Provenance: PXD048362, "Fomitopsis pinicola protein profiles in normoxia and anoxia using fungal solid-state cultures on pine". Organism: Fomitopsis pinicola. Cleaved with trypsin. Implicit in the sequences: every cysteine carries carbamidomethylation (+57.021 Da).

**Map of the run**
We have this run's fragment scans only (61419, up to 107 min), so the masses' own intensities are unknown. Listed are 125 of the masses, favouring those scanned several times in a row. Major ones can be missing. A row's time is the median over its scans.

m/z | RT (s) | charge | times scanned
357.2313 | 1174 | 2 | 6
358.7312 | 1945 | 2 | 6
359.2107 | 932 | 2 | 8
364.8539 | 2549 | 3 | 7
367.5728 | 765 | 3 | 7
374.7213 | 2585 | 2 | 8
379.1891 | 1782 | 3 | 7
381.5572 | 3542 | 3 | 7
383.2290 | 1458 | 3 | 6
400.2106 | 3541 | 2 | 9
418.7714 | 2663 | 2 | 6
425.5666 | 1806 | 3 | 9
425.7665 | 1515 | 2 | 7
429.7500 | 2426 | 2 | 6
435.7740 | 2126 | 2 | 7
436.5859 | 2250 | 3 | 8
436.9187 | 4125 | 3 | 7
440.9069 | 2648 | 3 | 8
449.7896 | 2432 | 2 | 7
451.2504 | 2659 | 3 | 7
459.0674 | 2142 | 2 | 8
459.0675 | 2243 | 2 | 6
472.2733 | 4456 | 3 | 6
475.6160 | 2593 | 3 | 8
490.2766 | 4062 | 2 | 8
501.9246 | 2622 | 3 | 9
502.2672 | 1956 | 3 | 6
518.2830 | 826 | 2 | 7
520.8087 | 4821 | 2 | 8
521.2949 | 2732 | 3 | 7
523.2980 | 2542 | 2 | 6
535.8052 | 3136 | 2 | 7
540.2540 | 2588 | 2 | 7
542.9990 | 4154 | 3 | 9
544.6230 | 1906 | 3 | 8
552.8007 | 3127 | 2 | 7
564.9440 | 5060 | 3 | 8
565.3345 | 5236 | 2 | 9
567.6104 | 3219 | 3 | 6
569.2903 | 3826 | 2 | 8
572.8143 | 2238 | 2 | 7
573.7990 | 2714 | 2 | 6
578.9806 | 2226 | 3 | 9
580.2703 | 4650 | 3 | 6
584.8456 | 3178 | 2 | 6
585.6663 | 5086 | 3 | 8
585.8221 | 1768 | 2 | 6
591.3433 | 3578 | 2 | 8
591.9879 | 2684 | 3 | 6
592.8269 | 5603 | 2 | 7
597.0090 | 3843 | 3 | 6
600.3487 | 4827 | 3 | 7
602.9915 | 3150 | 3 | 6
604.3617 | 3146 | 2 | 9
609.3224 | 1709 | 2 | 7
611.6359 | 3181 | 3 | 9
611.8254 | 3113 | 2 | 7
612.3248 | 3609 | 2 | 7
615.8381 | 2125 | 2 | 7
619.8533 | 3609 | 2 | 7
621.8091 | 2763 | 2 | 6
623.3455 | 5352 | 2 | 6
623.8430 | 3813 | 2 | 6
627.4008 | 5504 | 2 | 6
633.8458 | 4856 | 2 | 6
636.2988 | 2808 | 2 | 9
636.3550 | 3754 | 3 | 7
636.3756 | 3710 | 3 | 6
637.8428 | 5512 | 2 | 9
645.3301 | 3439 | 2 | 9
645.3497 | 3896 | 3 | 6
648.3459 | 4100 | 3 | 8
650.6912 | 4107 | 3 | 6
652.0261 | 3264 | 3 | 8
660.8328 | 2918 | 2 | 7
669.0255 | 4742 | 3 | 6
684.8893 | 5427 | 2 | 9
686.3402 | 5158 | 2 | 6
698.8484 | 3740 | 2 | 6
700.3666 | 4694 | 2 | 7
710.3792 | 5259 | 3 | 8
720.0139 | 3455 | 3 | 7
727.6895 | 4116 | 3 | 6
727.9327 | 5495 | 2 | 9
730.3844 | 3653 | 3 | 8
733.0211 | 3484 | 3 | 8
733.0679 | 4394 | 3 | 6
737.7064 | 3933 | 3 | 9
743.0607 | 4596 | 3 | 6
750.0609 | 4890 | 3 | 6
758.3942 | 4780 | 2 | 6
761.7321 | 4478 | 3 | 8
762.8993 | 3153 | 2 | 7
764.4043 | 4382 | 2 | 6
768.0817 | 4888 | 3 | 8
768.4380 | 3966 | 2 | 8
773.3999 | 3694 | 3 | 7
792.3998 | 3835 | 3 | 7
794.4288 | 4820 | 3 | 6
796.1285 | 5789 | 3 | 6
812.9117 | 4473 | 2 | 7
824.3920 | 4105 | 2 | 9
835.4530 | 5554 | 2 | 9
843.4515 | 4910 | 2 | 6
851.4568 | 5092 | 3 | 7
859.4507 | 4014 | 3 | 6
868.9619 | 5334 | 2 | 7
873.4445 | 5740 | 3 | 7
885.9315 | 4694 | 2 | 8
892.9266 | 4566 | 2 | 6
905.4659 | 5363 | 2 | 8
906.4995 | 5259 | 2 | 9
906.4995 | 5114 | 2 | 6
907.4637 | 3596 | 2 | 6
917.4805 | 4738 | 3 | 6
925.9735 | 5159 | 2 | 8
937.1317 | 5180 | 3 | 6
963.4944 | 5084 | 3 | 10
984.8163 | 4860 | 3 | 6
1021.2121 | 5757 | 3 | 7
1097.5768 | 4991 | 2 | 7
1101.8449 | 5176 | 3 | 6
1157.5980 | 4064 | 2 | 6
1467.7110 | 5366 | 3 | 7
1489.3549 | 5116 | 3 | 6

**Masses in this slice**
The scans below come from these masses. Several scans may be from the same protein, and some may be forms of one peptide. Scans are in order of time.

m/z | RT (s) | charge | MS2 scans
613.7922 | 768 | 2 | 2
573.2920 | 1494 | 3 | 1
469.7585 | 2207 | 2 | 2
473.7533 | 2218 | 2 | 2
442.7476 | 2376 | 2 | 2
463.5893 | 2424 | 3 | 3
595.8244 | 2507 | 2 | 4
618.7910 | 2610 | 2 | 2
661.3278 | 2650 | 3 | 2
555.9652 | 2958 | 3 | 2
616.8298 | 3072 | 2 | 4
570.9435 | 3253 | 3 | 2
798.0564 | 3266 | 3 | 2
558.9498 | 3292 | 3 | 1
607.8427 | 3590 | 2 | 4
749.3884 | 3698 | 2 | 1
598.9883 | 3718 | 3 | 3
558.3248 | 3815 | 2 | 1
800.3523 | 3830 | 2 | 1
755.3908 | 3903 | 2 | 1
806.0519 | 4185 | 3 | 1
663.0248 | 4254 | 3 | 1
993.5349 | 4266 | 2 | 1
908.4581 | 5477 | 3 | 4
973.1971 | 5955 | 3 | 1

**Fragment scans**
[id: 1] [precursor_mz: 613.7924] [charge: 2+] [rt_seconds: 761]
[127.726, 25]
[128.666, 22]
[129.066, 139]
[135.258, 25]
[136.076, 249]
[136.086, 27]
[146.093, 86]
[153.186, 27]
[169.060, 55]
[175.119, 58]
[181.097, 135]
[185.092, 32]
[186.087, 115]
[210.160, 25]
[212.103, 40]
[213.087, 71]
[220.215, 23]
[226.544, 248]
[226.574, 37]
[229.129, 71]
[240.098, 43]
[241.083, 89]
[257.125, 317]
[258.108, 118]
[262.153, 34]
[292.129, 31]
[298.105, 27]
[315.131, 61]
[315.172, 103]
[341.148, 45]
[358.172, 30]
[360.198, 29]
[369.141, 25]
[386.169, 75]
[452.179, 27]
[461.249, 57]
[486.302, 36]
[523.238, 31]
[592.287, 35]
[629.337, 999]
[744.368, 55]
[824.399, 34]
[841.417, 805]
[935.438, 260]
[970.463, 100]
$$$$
Fragment annotation: 129.066 b2 | 175.119 y1 | 185.092 int. PD-CO | 186.087 int. GQ | 213.087 int. PD | 229.129 a3 | 240.098 b3-NH3 | 257.125 b3 | 258.108 int. QE | 315.131 int. GQE | 315.172 y6²⁺ | 358.172 a4 | 360.198 y3 | 369.141 b4-NH3 | 386.169 b4 | 461.249 y4 | 629.337 y6 | 744.368 y7 | 824.399 y8-NH3 | 841.417 y8 | 970.463 y9
Call: AGQEPDPATNAR, secure

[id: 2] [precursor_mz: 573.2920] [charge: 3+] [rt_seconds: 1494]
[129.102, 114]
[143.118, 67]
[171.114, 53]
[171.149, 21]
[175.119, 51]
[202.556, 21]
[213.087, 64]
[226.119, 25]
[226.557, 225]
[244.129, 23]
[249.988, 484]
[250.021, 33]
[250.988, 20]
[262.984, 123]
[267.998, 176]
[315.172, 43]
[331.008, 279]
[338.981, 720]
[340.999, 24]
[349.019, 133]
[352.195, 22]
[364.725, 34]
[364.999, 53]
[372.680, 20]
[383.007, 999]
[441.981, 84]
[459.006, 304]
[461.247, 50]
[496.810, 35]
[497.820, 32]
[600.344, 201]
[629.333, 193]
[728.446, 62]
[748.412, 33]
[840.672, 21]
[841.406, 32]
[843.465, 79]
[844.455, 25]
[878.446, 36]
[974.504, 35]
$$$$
Against scan 1, this peptide measures about 491.28 Da heavier. The peaks in common include scan 1's y1, y4, y6, y6²⁺ and y8. Moved by the same mass: scan 1's b3 to 748.412 (b7 here).
Fragment annotation: 175.119 y1 | 315.172 y6²⁺ | 372.680 y7²⁺ | 461.247 y4 | 629.333 y6 | 748.412 b7 | 841.406 y8 | 974.504 b9
Call: LQLHAGQEPDPATNAR, favoured

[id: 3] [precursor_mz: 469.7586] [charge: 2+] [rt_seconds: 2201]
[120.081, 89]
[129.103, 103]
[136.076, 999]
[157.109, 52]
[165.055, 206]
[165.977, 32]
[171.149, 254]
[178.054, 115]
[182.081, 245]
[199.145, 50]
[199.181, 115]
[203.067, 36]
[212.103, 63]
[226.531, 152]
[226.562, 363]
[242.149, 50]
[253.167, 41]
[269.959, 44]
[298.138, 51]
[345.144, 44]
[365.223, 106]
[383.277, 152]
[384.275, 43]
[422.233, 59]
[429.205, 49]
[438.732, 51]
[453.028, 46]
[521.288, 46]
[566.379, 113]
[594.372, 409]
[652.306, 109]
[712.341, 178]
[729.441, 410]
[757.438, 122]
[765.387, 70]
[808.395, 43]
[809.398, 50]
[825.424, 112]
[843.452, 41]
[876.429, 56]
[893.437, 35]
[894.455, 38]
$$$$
Fragment annotation: 136.076 immonium Y | 182.081 y1 | 199.181 a2 | 212.103 int. PN | 345.144 y2 | 383.277 b3 | 566.379 a5 | 594.372 b5 | 712.341 y5 | 729.441 a6 | 757.438 b6 | 808.395 y6-NH3 | 825.424 y6
Call: LLRPNYY, secure

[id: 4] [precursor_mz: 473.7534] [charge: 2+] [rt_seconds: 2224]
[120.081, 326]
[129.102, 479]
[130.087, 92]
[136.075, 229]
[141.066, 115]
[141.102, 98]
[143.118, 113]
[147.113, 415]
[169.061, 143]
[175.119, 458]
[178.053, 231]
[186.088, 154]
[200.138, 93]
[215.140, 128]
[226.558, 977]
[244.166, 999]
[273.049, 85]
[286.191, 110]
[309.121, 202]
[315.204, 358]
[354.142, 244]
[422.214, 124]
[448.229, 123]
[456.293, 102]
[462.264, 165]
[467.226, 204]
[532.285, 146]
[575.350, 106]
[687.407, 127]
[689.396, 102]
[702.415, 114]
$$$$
Fragment annotation: 120.081 immonium F | 129.102 y1-H2O | 130.087 y1-NH3 | 147.113 y1 | 169.061 b2-H2O | 186.088 int. AN | 244.166 y2 | 315.204 y3 | 354.142 b4-H2O | 462.264 y4 | 467.226 b5-H2O | 575.350 y5 | 689.396 y6
Call: EGANLFAPK, secure

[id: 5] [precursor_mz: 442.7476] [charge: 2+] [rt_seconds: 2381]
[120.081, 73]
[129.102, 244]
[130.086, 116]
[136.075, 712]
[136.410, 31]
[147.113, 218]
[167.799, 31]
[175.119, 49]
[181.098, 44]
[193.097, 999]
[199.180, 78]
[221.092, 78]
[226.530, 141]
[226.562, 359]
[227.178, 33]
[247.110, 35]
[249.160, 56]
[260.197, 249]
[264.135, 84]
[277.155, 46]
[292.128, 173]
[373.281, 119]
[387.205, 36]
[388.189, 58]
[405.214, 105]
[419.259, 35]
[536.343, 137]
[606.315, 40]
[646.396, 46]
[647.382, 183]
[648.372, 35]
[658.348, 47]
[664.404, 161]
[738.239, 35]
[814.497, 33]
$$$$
Fragment annotation: 129.102 y1-H2O | 130.086 y1-NH3 | 136.075 immonium Y | 147.113 y1 | 193.097 a2 | 221.092 b2 | 249.160 int. YI-CO | 260.197 y2 | 264.135 int. YQ-CO | 277.155 int. YI | 292.128 int. YQ | 373.281 y3 | 405.214 int. QYI | 536.343 y4 | 647.382 y5-NH3 | 664.404 y5
Call: GYQYILK, secure

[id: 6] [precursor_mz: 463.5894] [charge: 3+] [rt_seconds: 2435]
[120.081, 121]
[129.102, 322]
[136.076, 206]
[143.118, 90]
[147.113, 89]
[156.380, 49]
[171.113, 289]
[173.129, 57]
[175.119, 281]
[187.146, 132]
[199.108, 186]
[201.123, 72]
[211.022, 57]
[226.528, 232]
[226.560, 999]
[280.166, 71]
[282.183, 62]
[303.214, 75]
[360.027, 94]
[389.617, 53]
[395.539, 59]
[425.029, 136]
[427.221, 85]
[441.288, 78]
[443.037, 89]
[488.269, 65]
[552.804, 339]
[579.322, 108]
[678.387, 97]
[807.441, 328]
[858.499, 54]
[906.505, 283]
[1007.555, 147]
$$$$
Fragment annotation: 120.081 immonium F | 143.118 a2 | 171.113 b2 | 175.119 y1 | 303.214 y2 | 427.221 int. PTVE | 552.804 y9²⁺ | 579.322 y4 | 678.387 y5 | 807.441 y6 | 906.505 y7 | 1007.555 y8
Call: IGNPTVEVFEKR, secure

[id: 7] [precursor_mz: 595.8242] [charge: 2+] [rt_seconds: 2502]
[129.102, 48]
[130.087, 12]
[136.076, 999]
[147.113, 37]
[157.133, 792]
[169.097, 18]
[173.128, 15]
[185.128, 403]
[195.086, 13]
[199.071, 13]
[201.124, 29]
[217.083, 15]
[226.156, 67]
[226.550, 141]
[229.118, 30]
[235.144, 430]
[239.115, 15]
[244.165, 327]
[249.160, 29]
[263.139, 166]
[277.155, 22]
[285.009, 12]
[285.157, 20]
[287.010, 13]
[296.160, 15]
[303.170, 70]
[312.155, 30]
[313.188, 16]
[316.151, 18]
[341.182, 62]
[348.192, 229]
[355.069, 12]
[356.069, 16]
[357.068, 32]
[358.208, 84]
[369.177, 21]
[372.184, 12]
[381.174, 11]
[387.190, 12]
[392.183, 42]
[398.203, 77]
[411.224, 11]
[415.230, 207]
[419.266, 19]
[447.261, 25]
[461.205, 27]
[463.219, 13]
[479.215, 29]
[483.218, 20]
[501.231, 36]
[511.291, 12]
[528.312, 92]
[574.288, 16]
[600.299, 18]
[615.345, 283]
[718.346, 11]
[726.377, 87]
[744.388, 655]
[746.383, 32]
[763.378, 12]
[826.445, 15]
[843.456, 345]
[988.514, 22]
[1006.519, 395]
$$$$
Fragment annotation: 129.102 y1-H2O | 130.087 y1-NH3 | 136.076 immonium Y | 147.113 y1 | 157.133 a2 | 173.128 int. SI-CO | 185.128 b2 | 199.071 int. ES-H2O | 201.124 int. SI | 217.083 int. ES | 226.156 y2-H2O | 229.118 int. VE | 235.144 int. YV-CO | 244.165 y2 | 249.160 int. IY-CO | 263.139 int. YV | 277.155 int. IY | 285.157 int. IGN | 316.151 int. VES | 341.182 y3-NH3 | 348.192 b3 | 358.208 y3 | 387.190 int. ESIG | 392.183 int. YVE | 398.203 y4-NH3 | 415.230 y4 | 419.266 a4 | 447.261 b4 | 479.215 int. YVES | 511.291 y5-NH3 | 528.312 y5 | 615.345 y6 | 726.377 y7-H2O | 744.388 y7 | 843.456 y8 | 988.514 y9-H2O | 1006.519 y9
Call: AIYVESIGNPK, secure

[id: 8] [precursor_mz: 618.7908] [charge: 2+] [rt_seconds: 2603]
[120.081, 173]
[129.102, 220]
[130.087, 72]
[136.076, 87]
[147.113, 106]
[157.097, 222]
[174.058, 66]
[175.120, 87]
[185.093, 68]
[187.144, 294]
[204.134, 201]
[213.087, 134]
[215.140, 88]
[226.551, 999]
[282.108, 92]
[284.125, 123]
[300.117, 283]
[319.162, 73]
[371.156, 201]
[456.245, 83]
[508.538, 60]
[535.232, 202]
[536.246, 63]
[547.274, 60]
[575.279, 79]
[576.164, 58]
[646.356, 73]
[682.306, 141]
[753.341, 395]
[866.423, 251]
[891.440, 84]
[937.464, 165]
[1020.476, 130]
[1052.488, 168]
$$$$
Fragment annotation: 120.081 immonium F | 129.102 y1-H2O | 130.087 y1-NH3 | 147.113 y1 | 157.097 a2 | 185.093 b2 | 204.134 y2 | 213.087 int. PD | 282.108 b3-H2O | 284.125 int. PDA | 300.117 b3 | 319.162 y3 | 371.156 b4 | 535.232 y5 | 575.279 y11²⁺ | 682.306 y6 | 753.341 y7 | 866.423 y8 | 937.464 y9 | 1052.488 y10
Call: SPDALAFSEDGK, secure

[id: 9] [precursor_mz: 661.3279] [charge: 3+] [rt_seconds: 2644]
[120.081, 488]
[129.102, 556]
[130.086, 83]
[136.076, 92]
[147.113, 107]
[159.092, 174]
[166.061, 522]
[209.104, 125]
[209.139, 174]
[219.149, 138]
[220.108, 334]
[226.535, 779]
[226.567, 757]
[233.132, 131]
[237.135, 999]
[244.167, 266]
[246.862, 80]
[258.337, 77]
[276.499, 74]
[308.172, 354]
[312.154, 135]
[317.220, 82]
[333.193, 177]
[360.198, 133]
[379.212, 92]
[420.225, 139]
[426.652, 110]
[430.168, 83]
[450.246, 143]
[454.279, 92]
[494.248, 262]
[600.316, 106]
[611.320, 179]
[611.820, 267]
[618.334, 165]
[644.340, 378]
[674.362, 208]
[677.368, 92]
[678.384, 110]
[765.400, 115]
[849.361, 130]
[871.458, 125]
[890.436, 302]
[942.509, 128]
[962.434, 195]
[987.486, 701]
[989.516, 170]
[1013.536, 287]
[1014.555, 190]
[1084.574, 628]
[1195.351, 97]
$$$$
Fragment annotation: 120.081 immonium F | 129.102 y1-H2O | 130.086 y1-NH3 | 136.076 immonium Y | 147.113 y1 | 308.172 int. HGL | 317.220 y3 | 333.193 int. GKF | 420.225 b4 | 454.279 y4 | 494.248 y9²⁺ | 600.316 b6-H2O | 618.334 b6 | 674.362 y6 | 765.400 b7 | 890.436 y8 | 987.486 y9
Call: SGKFPTFTEPSEGYHGLK, secure

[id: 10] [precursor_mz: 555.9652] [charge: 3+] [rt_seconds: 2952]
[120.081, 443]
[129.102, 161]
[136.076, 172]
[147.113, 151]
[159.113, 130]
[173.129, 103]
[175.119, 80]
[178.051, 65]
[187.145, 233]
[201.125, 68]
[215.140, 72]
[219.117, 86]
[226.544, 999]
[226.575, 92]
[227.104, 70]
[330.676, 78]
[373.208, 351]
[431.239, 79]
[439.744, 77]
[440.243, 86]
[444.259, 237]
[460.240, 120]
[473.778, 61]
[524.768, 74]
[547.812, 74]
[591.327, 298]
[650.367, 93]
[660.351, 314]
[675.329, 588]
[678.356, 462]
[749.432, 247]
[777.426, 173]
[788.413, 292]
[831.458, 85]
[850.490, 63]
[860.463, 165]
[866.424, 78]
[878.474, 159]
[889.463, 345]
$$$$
Fragment annotation: 120.081 immonium F | 129.102 y1-H2O | 147.113 y1 | 173.129 int. SL-CO | 187.145 int. TL-CO | 201.125 int. SL | 215.140 int. TL | 227.104 int. PE | 330.676 b6-H2O²⁺ | 373.208 y3 | 439.744 b8²⁺ | 440.243 b8²⁺ isotope | 444.259 b4 | 460.240 y4 | 591.327 b5 | 660.351 b6-H2O | 675.329 y6 | 678.356 b6 | 749.432 a7 | 777.426 b7 | 788.413 y7 | 860.463 b8-H2O | 878.474 b8 | 889.463 y8
Call: RSSLFSVTLSQSPEK, secure

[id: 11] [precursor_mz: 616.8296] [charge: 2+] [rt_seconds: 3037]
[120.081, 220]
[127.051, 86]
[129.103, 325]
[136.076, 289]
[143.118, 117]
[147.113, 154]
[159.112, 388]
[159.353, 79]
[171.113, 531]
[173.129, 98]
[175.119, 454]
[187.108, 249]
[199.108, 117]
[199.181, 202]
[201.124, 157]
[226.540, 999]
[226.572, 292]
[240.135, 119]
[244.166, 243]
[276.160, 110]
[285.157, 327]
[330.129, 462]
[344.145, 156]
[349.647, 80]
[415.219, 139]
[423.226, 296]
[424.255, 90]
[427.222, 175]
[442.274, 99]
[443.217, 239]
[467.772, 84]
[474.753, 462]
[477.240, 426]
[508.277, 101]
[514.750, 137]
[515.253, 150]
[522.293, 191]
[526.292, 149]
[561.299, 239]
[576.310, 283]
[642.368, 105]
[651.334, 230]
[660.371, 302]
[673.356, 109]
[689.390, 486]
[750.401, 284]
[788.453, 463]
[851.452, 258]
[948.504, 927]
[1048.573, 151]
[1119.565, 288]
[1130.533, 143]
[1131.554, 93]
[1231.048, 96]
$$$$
Against scan 6, this peptide measures about 156.10 Da lighter. The peaks in common include that scan's b2. Moved by the same mass: scan 6's y2 to 147.113 (y1 here), y4 to 423.226 (y3 here), y5 to 522.293 (y4 here), y6 to 651.334 (y5 here), y7 to 750.401 (y6 here).
Fragment annotation: 120.081 immonium F | 129.103 y1-H2O | 143.118 a2 | 147.113 y1 | 171.113 b2 | 276.160 y2 | 285.157 b3 | 423.226 y3 | 474.753 y8²⁺ | 522.293 y4 | 651.334 y5 | 673.356 int. PTVEVF | 750.401 y6 | 851.452 y7 | 948.504 y8 | 1119.565 y10
Call: IGNPTVEVFEK, secure

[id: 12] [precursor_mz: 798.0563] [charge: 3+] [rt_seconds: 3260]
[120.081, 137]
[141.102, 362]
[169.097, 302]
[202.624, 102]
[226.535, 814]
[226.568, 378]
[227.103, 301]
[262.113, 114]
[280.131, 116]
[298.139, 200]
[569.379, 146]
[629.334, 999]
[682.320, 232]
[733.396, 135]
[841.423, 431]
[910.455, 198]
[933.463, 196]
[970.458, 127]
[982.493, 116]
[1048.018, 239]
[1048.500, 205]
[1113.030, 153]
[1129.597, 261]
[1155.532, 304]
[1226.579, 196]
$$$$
Against scan 1, the neutral mass is about 1165.58 Da heavier. Recurring here: scan 1's y6, y8 and y9.
Fragment annotation: 120.081 immonium F | 141.102 a2 | 169.097 b2 | 227.103 int. PE | 280.131 b3-H2O | 298.139 b3 | 629.334 y6 | 682.320 y13²⁺ | 841.423 y8 | 970.458 y9 | 1048.018 y19²⁺ | 1155.532 y11 | 1226.579 y12
Call: APEFETLQLHAGQEPDPATNAR, probable

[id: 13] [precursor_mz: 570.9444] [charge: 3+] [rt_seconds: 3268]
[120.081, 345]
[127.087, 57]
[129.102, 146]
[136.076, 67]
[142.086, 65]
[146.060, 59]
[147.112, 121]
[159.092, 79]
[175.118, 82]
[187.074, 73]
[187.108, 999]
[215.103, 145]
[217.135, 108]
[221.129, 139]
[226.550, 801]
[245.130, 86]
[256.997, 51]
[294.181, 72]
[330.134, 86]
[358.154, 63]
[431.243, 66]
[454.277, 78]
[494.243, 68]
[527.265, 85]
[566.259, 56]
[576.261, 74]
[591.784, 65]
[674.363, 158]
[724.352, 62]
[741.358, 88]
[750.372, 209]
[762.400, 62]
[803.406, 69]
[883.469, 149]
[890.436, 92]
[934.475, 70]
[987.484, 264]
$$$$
Fragment annotation: 120.081 immonium F | 129.102 y1-H2O | 136.076 immonium Y | 147.112 y1 | 217.135 a2 | 245.130 b2 | 454.277 y4 | 494.243 y9²⁺ | 674.363 y6 | 724.352 y13-H2O²⁺ | 803.406 y7 | 890.436 y8 | 987.484 y9
Call: FPTFTEPSEGYHGLK via the M+1 peak, secure

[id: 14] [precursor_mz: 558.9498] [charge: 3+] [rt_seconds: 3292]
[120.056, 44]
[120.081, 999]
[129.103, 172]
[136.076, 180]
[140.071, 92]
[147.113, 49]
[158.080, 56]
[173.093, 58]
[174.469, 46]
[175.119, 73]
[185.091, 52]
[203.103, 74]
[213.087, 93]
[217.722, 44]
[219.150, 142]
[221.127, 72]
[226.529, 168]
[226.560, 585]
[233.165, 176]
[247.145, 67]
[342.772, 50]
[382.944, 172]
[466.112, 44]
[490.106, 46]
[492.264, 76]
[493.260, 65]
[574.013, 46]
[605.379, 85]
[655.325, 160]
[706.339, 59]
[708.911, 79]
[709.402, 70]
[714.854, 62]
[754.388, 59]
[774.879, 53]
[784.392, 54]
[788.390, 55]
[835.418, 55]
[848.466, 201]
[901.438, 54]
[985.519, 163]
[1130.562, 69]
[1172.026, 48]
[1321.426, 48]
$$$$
Fragment annotation: 120.081 immonium F | 175.119 y1 | 219.150 a2 | 247.145 b2 | 493.260 y9²⁺ | 605.379 y5 | 706.339 y13-NH3²⁺ | 714.854 y13²⁺ | 788.390 y14²⁺ | 848.466 y8 | 985.519 y9
Call: VFNNSQHGADLFGLR, probable

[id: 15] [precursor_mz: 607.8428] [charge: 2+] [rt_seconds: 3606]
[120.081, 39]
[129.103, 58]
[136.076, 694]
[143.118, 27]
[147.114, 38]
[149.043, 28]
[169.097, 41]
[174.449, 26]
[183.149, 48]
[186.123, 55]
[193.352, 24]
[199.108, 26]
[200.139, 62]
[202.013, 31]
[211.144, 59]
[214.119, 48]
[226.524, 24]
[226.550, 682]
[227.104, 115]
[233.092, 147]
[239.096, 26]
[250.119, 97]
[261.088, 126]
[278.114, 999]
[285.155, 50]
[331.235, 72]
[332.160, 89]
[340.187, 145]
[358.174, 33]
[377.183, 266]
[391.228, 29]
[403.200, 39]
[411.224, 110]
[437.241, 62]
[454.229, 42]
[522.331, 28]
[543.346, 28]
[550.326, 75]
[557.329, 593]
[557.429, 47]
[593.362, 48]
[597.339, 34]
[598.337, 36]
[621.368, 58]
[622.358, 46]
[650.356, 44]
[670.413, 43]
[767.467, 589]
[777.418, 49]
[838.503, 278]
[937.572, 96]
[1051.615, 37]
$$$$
Fragment annotation: 129.103 y1-H2O | 136.076 immonium Y | 147.114 y1 | 169.097 int. AP | 183.149 int. PL-CO | 186.123 int. NV-CO | 199.108 int. PE-CO | 200.139 y2-H2O | 211.144 int. PL | 214.119 int. NV | 227.104 int. PE | 250.119 a2 | 261.088 b2-NH3 | 278.114 b2 | 285.155 int. NVA | 331.235 y3 | 340.187 int. LPE | 377.183 b3 | 411.224 int. PELA | 437.241 int. PLPE | 550.326 int. PLPEL | 557.329 y5 | 670.413 y6 | 767.467 y7 | 838.503 y8 | 937.572 y9 | 1051.615 y10
Call: YNVAPLPELAK, secure

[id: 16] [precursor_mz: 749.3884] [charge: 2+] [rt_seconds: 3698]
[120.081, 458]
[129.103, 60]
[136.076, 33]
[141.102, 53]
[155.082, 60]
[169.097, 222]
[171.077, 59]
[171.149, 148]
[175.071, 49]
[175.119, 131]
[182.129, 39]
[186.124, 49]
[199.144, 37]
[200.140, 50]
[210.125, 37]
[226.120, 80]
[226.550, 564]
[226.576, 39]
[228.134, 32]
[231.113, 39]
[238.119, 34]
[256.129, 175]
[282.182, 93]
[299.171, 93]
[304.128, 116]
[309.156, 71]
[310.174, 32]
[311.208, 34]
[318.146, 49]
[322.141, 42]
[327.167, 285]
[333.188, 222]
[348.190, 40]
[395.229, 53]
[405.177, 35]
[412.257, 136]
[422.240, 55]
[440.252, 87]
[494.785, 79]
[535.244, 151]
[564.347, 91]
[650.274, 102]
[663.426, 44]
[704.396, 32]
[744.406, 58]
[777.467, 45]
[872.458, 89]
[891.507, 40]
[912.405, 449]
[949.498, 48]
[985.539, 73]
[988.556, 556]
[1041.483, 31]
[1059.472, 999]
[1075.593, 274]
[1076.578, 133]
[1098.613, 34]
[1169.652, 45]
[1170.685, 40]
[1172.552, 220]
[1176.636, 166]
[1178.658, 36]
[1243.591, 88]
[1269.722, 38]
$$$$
Fragment annotation: 120.081 immonium F | 136.076 immonium Y | 175.071 b2 | 175.119 y1 | 304.128 b3-H2O | 322.141 b3 | 405.177 b4-H2O | 494.785 y8²⁺ | 564.347 y4 | 663.426 y5 | 777.467 y6 | 891.507 y7 | 988.556 y8 | 1075.593 y9 | 1176.636 y10
Call: SSFTSPNNVYILR, secure
Probable co-eluting peptide: TGPAIFYVDSDGTR/2 at m/z 749.86, with 256.129 b3 | 327.167 b4 | 333.188 y3 | 440.252 b5 | 650.274 y6 | 912.405 y8 | 1059.472 y9 | 1243.591 y11

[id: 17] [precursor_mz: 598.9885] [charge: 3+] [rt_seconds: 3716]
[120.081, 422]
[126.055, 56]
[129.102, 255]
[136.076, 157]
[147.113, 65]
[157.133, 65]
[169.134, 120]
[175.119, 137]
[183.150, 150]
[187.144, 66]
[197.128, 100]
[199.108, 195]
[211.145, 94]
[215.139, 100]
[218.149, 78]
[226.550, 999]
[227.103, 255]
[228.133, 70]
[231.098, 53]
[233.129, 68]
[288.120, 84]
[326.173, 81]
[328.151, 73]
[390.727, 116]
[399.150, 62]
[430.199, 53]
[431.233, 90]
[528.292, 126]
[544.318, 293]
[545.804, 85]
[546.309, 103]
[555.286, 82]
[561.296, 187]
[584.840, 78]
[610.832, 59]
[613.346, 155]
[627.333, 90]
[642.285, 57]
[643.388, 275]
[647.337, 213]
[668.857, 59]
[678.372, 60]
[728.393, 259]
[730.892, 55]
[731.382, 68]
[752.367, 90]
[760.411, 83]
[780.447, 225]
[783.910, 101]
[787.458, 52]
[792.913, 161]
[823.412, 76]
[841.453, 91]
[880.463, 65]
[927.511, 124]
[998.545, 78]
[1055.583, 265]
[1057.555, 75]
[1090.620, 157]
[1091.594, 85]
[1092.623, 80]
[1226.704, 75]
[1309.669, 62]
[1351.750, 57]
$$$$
Fragment annotation: 120.081 immonium F | 175.119 y1 | 183.150 a2 | 211.145 b2 | 228.133 int. GIG | 288.120 int. TEG | 328.151 int. PET | 390.727 y6²⁺ | 431.233 y3 | 528.292 y9²⁺ | 544.318 y4 | 561.296 y15³⁺ | 584.840 y10²⁺ | 613.346 y11²⁺ | 643.388 y5 | 668.857 y12-H2O²⁺ | 728.393 y13²⁺ | 780.447 y6 | 783.910 y14-H2O²⁺ | 792.913 y14²⁺ | 927.511 y7 | 998.545 y8 | 1055.583 y9
Call: LPETEGIGAFHVLQQR, secure

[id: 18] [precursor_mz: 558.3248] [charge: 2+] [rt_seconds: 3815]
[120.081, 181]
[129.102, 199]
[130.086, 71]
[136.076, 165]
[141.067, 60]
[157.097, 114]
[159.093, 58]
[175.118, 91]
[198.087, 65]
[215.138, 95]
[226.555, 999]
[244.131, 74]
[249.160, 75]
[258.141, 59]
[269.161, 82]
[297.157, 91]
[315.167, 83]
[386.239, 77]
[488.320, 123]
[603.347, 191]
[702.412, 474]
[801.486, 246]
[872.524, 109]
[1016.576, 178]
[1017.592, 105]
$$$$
Fragment annotation: 129.102 a2 | 157.097 b2 | 244.131 b3 | 297.157 b4-H2O | 315.167 b4 | 488.320 y4 | 603.347 y5 | 702.412 y6 | 801.486 y7 | 872.524 y8 | 1016.576 y10
Call: VGSAVVDSLRL, secure

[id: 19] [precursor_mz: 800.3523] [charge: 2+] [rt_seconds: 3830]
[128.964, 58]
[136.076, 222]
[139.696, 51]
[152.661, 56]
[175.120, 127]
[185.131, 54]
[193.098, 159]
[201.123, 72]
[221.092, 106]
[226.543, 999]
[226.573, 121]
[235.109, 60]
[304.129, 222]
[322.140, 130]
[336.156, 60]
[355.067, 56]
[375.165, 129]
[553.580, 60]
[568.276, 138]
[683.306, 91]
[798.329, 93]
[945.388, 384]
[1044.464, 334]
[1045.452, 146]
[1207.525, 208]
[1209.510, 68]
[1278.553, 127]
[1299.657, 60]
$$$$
Fragment annotation: 136.076 immonium Y | 175.120 y1 | 193.098 a2 | 221.092 b2 | 235.109 int. AY | 304.129 b3-H2O | 322.140 b3 | 336.156 int. YTA | 375.165 b4-H2O | 568.276 y4 | 683.306 y5 | 798.329 y6 | 945.388 y7 | 1044.464 y8 | 1207.525 y9 | 1278.553 y10
Call: GYTAYVFDDTYER, secure

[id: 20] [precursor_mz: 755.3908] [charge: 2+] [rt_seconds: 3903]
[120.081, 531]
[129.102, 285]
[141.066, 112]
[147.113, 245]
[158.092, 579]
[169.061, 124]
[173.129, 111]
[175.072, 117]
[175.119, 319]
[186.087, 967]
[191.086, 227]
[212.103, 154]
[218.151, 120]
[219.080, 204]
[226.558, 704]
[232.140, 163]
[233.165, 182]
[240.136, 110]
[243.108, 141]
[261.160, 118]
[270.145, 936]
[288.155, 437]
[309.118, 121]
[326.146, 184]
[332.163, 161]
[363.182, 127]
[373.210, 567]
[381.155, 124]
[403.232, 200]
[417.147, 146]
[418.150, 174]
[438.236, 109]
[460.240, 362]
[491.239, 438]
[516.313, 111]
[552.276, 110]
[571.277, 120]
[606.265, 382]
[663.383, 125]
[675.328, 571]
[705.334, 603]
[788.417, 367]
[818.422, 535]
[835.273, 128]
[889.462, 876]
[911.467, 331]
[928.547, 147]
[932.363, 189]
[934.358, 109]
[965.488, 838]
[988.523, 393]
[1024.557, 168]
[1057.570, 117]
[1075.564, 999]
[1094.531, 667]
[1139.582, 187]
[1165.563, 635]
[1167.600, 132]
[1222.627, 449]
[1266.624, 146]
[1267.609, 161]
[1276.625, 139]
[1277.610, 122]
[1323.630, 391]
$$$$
Compared with scan 10, the neutral mass is about 156.11 Da lighter. The peaks in common include scan 10's y1, y3, y4, y6, y7 and y8. Moved by the same mass: scan 10's b4 to 288.155 (b3 here).
Fragment annotation: 120.081 immonium F | 129.102 y1-H2O | 147.113 y1 | 175.072 b2 | 270.145 b3-H2O | 288.155 b3 | 373.210 y3 | 460.240 y4 | 571.277 y5-NH3 | 675.328 y6 | 788.417 y7 | 889.462 y8 | 988.523 y9 | 1075.564 y10 | 1222.627 y11
Call: SSLFSVTLSQSPEK, secure
Probable co-eluting peptide: NAGTAEFLVDQMGR/2 at m/z 754.86, with 175.119 y1 | 186.087 b2 | 232.140 y2 | 243.108 b3 | 363.182 y3 | 491.239 y4 | 606.265 y5 | 705.334 y6 | 818.422 y7 | 965.488 y8 | 1094.531 y9 | 1165.563 y10 | 1323.630 y12

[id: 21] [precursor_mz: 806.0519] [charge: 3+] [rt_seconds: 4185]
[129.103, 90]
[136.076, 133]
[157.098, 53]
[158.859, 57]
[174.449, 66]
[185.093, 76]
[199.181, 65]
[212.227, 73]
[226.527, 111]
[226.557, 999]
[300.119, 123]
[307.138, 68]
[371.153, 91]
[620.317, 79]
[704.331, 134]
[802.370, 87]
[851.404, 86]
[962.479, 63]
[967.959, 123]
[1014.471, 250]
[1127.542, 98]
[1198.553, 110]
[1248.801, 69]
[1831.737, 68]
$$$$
Against scan 8, the neutral mass is about 1179.57 Da heavier. Shared peaks include that scan's b2, b3 and b4.
Fragment annotation: 136.076 immonium Y | 157.098 a2 | 185.093 b2 | 300.119 b3 | 371.153 b4 | 704.331 y7 | 851.404 y8 | 1014.471 y9 | 1127.542 y10
Call: SPDALAFSEDGKAIYFTAGDNAR, probable

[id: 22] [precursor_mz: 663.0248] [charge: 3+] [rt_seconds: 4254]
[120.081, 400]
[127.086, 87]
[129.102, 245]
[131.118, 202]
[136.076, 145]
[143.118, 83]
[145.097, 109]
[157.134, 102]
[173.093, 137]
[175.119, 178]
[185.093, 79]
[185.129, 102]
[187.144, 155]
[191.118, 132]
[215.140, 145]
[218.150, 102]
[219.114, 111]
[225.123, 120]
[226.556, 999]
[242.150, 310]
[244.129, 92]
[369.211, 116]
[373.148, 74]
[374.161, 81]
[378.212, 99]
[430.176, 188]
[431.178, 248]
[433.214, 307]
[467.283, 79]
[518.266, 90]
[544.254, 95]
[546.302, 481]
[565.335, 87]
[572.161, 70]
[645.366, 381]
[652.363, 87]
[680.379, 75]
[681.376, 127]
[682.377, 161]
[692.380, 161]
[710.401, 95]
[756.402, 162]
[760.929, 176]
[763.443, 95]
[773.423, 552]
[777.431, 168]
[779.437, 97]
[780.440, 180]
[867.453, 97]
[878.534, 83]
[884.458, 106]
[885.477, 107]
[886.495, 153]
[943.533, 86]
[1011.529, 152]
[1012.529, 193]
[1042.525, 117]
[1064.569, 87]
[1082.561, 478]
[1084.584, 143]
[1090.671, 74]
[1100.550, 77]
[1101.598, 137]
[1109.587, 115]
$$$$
Fragment annotation: 175.119 y1 | 185.093 b2 | 369.211 b4 | 378.212 y7-H2O²⁺ | 433.214 y4 | 546.302 y5 | 565.335 b6-H2O | 645.366 y6 | 652.363 b7-H2O | 756.402 y7-NH3 | 773.423 y7 | 867.453 b10-H2O | 885.477 b10 | 886.495 y8 | 943.533 y9 | 1082.561 b13-H2O | 1084.584 y11-NH3 | 1100.550 b13 | 1101.598 y11
Call: SPLALTSSGAASGIQVLSNGR via the M+1 peak, secure

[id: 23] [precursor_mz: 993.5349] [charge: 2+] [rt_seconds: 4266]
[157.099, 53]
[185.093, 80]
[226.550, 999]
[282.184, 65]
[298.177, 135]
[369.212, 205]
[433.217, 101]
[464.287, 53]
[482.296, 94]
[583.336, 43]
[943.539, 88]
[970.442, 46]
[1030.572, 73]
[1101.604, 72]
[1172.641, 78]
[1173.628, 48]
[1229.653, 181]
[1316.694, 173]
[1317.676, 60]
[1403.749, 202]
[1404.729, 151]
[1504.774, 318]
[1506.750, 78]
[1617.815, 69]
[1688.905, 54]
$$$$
Fragment annotation: 157.099 a2 | 185.093 b2 | 282.184 int. PLA | 298.177 b3 | 369.212 b4 | 433.217 y4 | 464.287 b5-H2O | 482.296 b5 | 583.336 b6 | 943.539 y9 | 1030.572 y10 | 1101.604 y11 | 1172.641 y12 | 1229.653 y13 | 1316.694 y14 | 1403.749 y15 | 1504.774 y16 | 1688.905 y18
Call: SPLALTSSGAASGIQVLSNGR, secure

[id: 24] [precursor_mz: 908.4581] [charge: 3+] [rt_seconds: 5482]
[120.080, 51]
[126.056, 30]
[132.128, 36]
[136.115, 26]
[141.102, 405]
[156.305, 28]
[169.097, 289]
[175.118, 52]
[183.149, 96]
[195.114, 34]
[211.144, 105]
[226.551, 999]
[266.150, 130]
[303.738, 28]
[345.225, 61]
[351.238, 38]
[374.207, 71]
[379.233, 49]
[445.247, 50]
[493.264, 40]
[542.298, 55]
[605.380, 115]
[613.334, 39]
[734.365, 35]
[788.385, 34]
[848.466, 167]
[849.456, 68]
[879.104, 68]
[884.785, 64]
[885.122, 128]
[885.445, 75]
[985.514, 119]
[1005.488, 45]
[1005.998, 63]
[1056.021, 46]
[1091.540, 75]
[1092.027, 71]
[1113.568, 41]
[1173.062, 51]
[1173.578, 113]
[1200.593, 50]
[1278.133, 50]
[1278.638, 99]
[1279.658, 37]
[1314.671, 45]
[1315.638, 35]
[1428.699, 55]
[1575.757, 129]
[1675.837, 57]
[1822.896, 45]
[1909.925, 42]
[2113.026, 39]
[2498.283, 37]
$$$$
Against scan 14, the neutral mass is about 1048.52 Da heavier. Shared peaks include that scan's y1, y5, y8, y9, y9²⁺ and y14²⁺.
Fragment annotation: 120.080 immonium F | 141.102 a2 | 169.097 b2 | 175.118 y1 | 183.149 int. PI-CO | 195.114 int. PP | 211.144 int. PI | 266.150 b3 | 345.225 y3 | 351.238 a4 | 374.207 int. PIY | 379.233 b4 | 445.247 int. PIYA | 493.264 y9²⁺ | 542.298 b5 | 605.380 y5 | 613.334 b6 | 788.385 y14²⁺ | 848.466 y8 | 985.514 y9 | 1005.488 y18²⁺ | 1005.998 y18²⁺ isotope | 1056.021 y19²⁺ | 1091.540 y20²⁺ | 1113.568 y10 | 1173.062 y21²⁺ | 1200.593 y11 | 1278.133 y23²⁺ | 1278.638 y23²⁺ isotope | 1314.671 y12 | 1428.699 y13 | 1575.757 y14
Call: APPIYATTSFVFNNSQHGADLFGLR, secure

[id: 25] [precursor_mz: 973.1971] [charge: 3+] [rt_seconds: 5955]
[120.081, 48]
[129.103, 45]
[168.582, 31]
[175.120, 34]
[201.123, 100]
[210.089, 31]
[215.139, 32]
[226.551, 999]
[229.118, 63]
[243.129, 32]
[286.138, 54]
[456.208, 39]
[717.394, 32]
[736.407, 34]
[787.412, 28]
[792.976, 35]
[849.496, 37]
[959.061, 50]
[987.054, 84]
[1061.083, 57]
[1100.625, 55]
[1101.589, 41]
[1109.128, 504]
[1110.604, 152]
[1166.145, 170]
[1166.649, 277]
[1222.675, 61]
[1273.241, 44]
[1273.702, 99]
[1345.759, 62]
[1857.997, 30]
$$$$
Fragment annotation: 120.081 immonium F | 175.120 y1 | 201.123 a2 | 215.139 int. TL | 229.118 b2 | 286.138 b3 | 456.208 b5-H2O | 717.394 y6 | 736.407 y13²⁺ | 849.496 y15²⁺ | 987.054 y18²⁺ | 1100.625 y20-NH3²⁺ | 1109.128 y20²⁺ | 1166.145 y21²⁺ | 1166.649 y21²⁺ isotope | 1222.675 y22²⁺ | 1857.997 b18
Call: DLGSTLNPFGAFLLLQGLETLSLRGER, probable

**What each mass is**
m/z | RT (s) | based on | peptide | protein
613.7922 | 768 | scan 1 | AGQEPDPATNAR | O-acetylhomoserine ami (S8DSV9)
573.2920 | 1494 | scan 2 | LQLHAGQEPDPATNAR (uncertain) | O-acetylhomoserine ami (S8DSV9), if the peptide is right
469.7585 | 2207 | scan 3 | LLRPNYY | O-acetylhomoserine ami (S8DSV9)
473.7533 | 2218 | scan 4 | EGANLFAPK | Dipeptidyl-peptidase V (S8EPY5)
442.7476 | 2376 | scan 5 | GYQYILK | Dipeptidyl-peptidase V (S8EPY5)
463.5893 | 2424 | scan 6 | IGNPTVEVFEKR | O-acetylhomoserine ami (S8DSV9)
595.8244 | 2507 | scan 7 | AIYVESIGNPK | O-acetylhomoserine ami (S8DSV9)
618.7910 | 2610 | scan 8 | SPDALAFSEDGK | Dipeptidyl-peptidase V (S8EPY5)
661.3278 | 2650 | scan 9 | SGKFPTFTEPSEGYHGLK | O-acetylhomoserine ami (S8DSV9)
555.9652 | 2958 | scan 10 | RSSLFSVTLSQSPEK | Dipeptidyl-peptidase V (S8EPY5)
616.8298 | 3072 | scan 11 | IGNPTVEVFEK | O-acetylhomoserine ami (S8DSV9)
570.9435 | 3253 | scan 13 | FPTFTEPSEGYHGLK via the M+1 peak | O-acetylhomoserine ami (S8DSV9)
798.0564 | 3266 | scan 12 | APEFETLQLHAGQEPDPATNAR | O-acetylhomoserine ami (S8DSV9)
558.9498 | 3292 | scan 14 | VFNNSQHGADLFGLR | O-acetylhomoserine ami (S8DSV9)
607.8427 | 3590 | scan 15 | YNVAPLPELAK | O-acetylhomoserine ami (S8DSV9)
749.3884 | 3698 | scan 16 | SSFTSPNNVYILR | Dipeptidyl-peptidase V (S8EPY5)
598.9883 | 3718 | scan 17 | LPETEGIGAFHVLQQR | Dipeptidyl-peptidase V (S8EPY5)
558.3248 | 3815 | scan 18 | VGSAVVDSLRL | O-acetylhomoserine ami (S8DSV9)
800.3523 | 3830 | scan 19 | GYTAYVFDDTYER | Dipeptidyl-peptidase V (S8EPY5)
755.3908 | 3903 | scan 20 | SSLFSVTLSQSPEK | Dipeptidyl-peptidase V (S8EPY5)
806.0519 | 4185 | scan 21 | SPDALAFSEDGKAIYFTAGDNAR | Dipeptidyl-peptidase V (S8EPY5)
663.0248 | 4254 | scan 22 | SPLALTSSGAASGIQVLSNGR via the M+1 peak | Dipeptidyl-peptidase V (S8EPY5)
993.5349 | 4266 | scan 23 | SPLALTSSGAASGIQVLSNGR | Dipeptidyl-peptidase V (S8EPY5)
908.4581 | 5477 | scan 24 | APPIYATTSFVFNNSQHGADLFGLR | O-acetylhomoserine ami (S8DSV9)
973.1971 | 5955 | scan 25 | DLGSTLNPFGAFLLLQGLETLSLRGER | O-acetylhomoserine ami (S8DSV9)

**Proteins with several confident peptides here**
- Scans 1, 3, 6, 7, 9, 11, 12, 13, 14, 15, 18, 24 and 25: 13 peptides of O-acetylhomoserine ami (FOMPIDRAFT_1130593, S8DSV9, Fomitopsis schrenkii). These scans cover residues 8-54, 63-74, 154-175, 237-254, 275-301, 339-345 and 361-371 of its 437 residues. Scan 2 may belong here too.
- Scans 4, 5, 8, 10, 16, 17, 19, 20, 21, 22 and 23: 10 peptides of Dipeptidyl-peptidase V (FOMPIDRAFT_96641, S8EPY5, Fomitopsis schrenkii). These scans cover residues 13-21, 175-187, 197-211, 338-360, 387-407, 413-425, 558-564 and 668-683 of its 723 residues.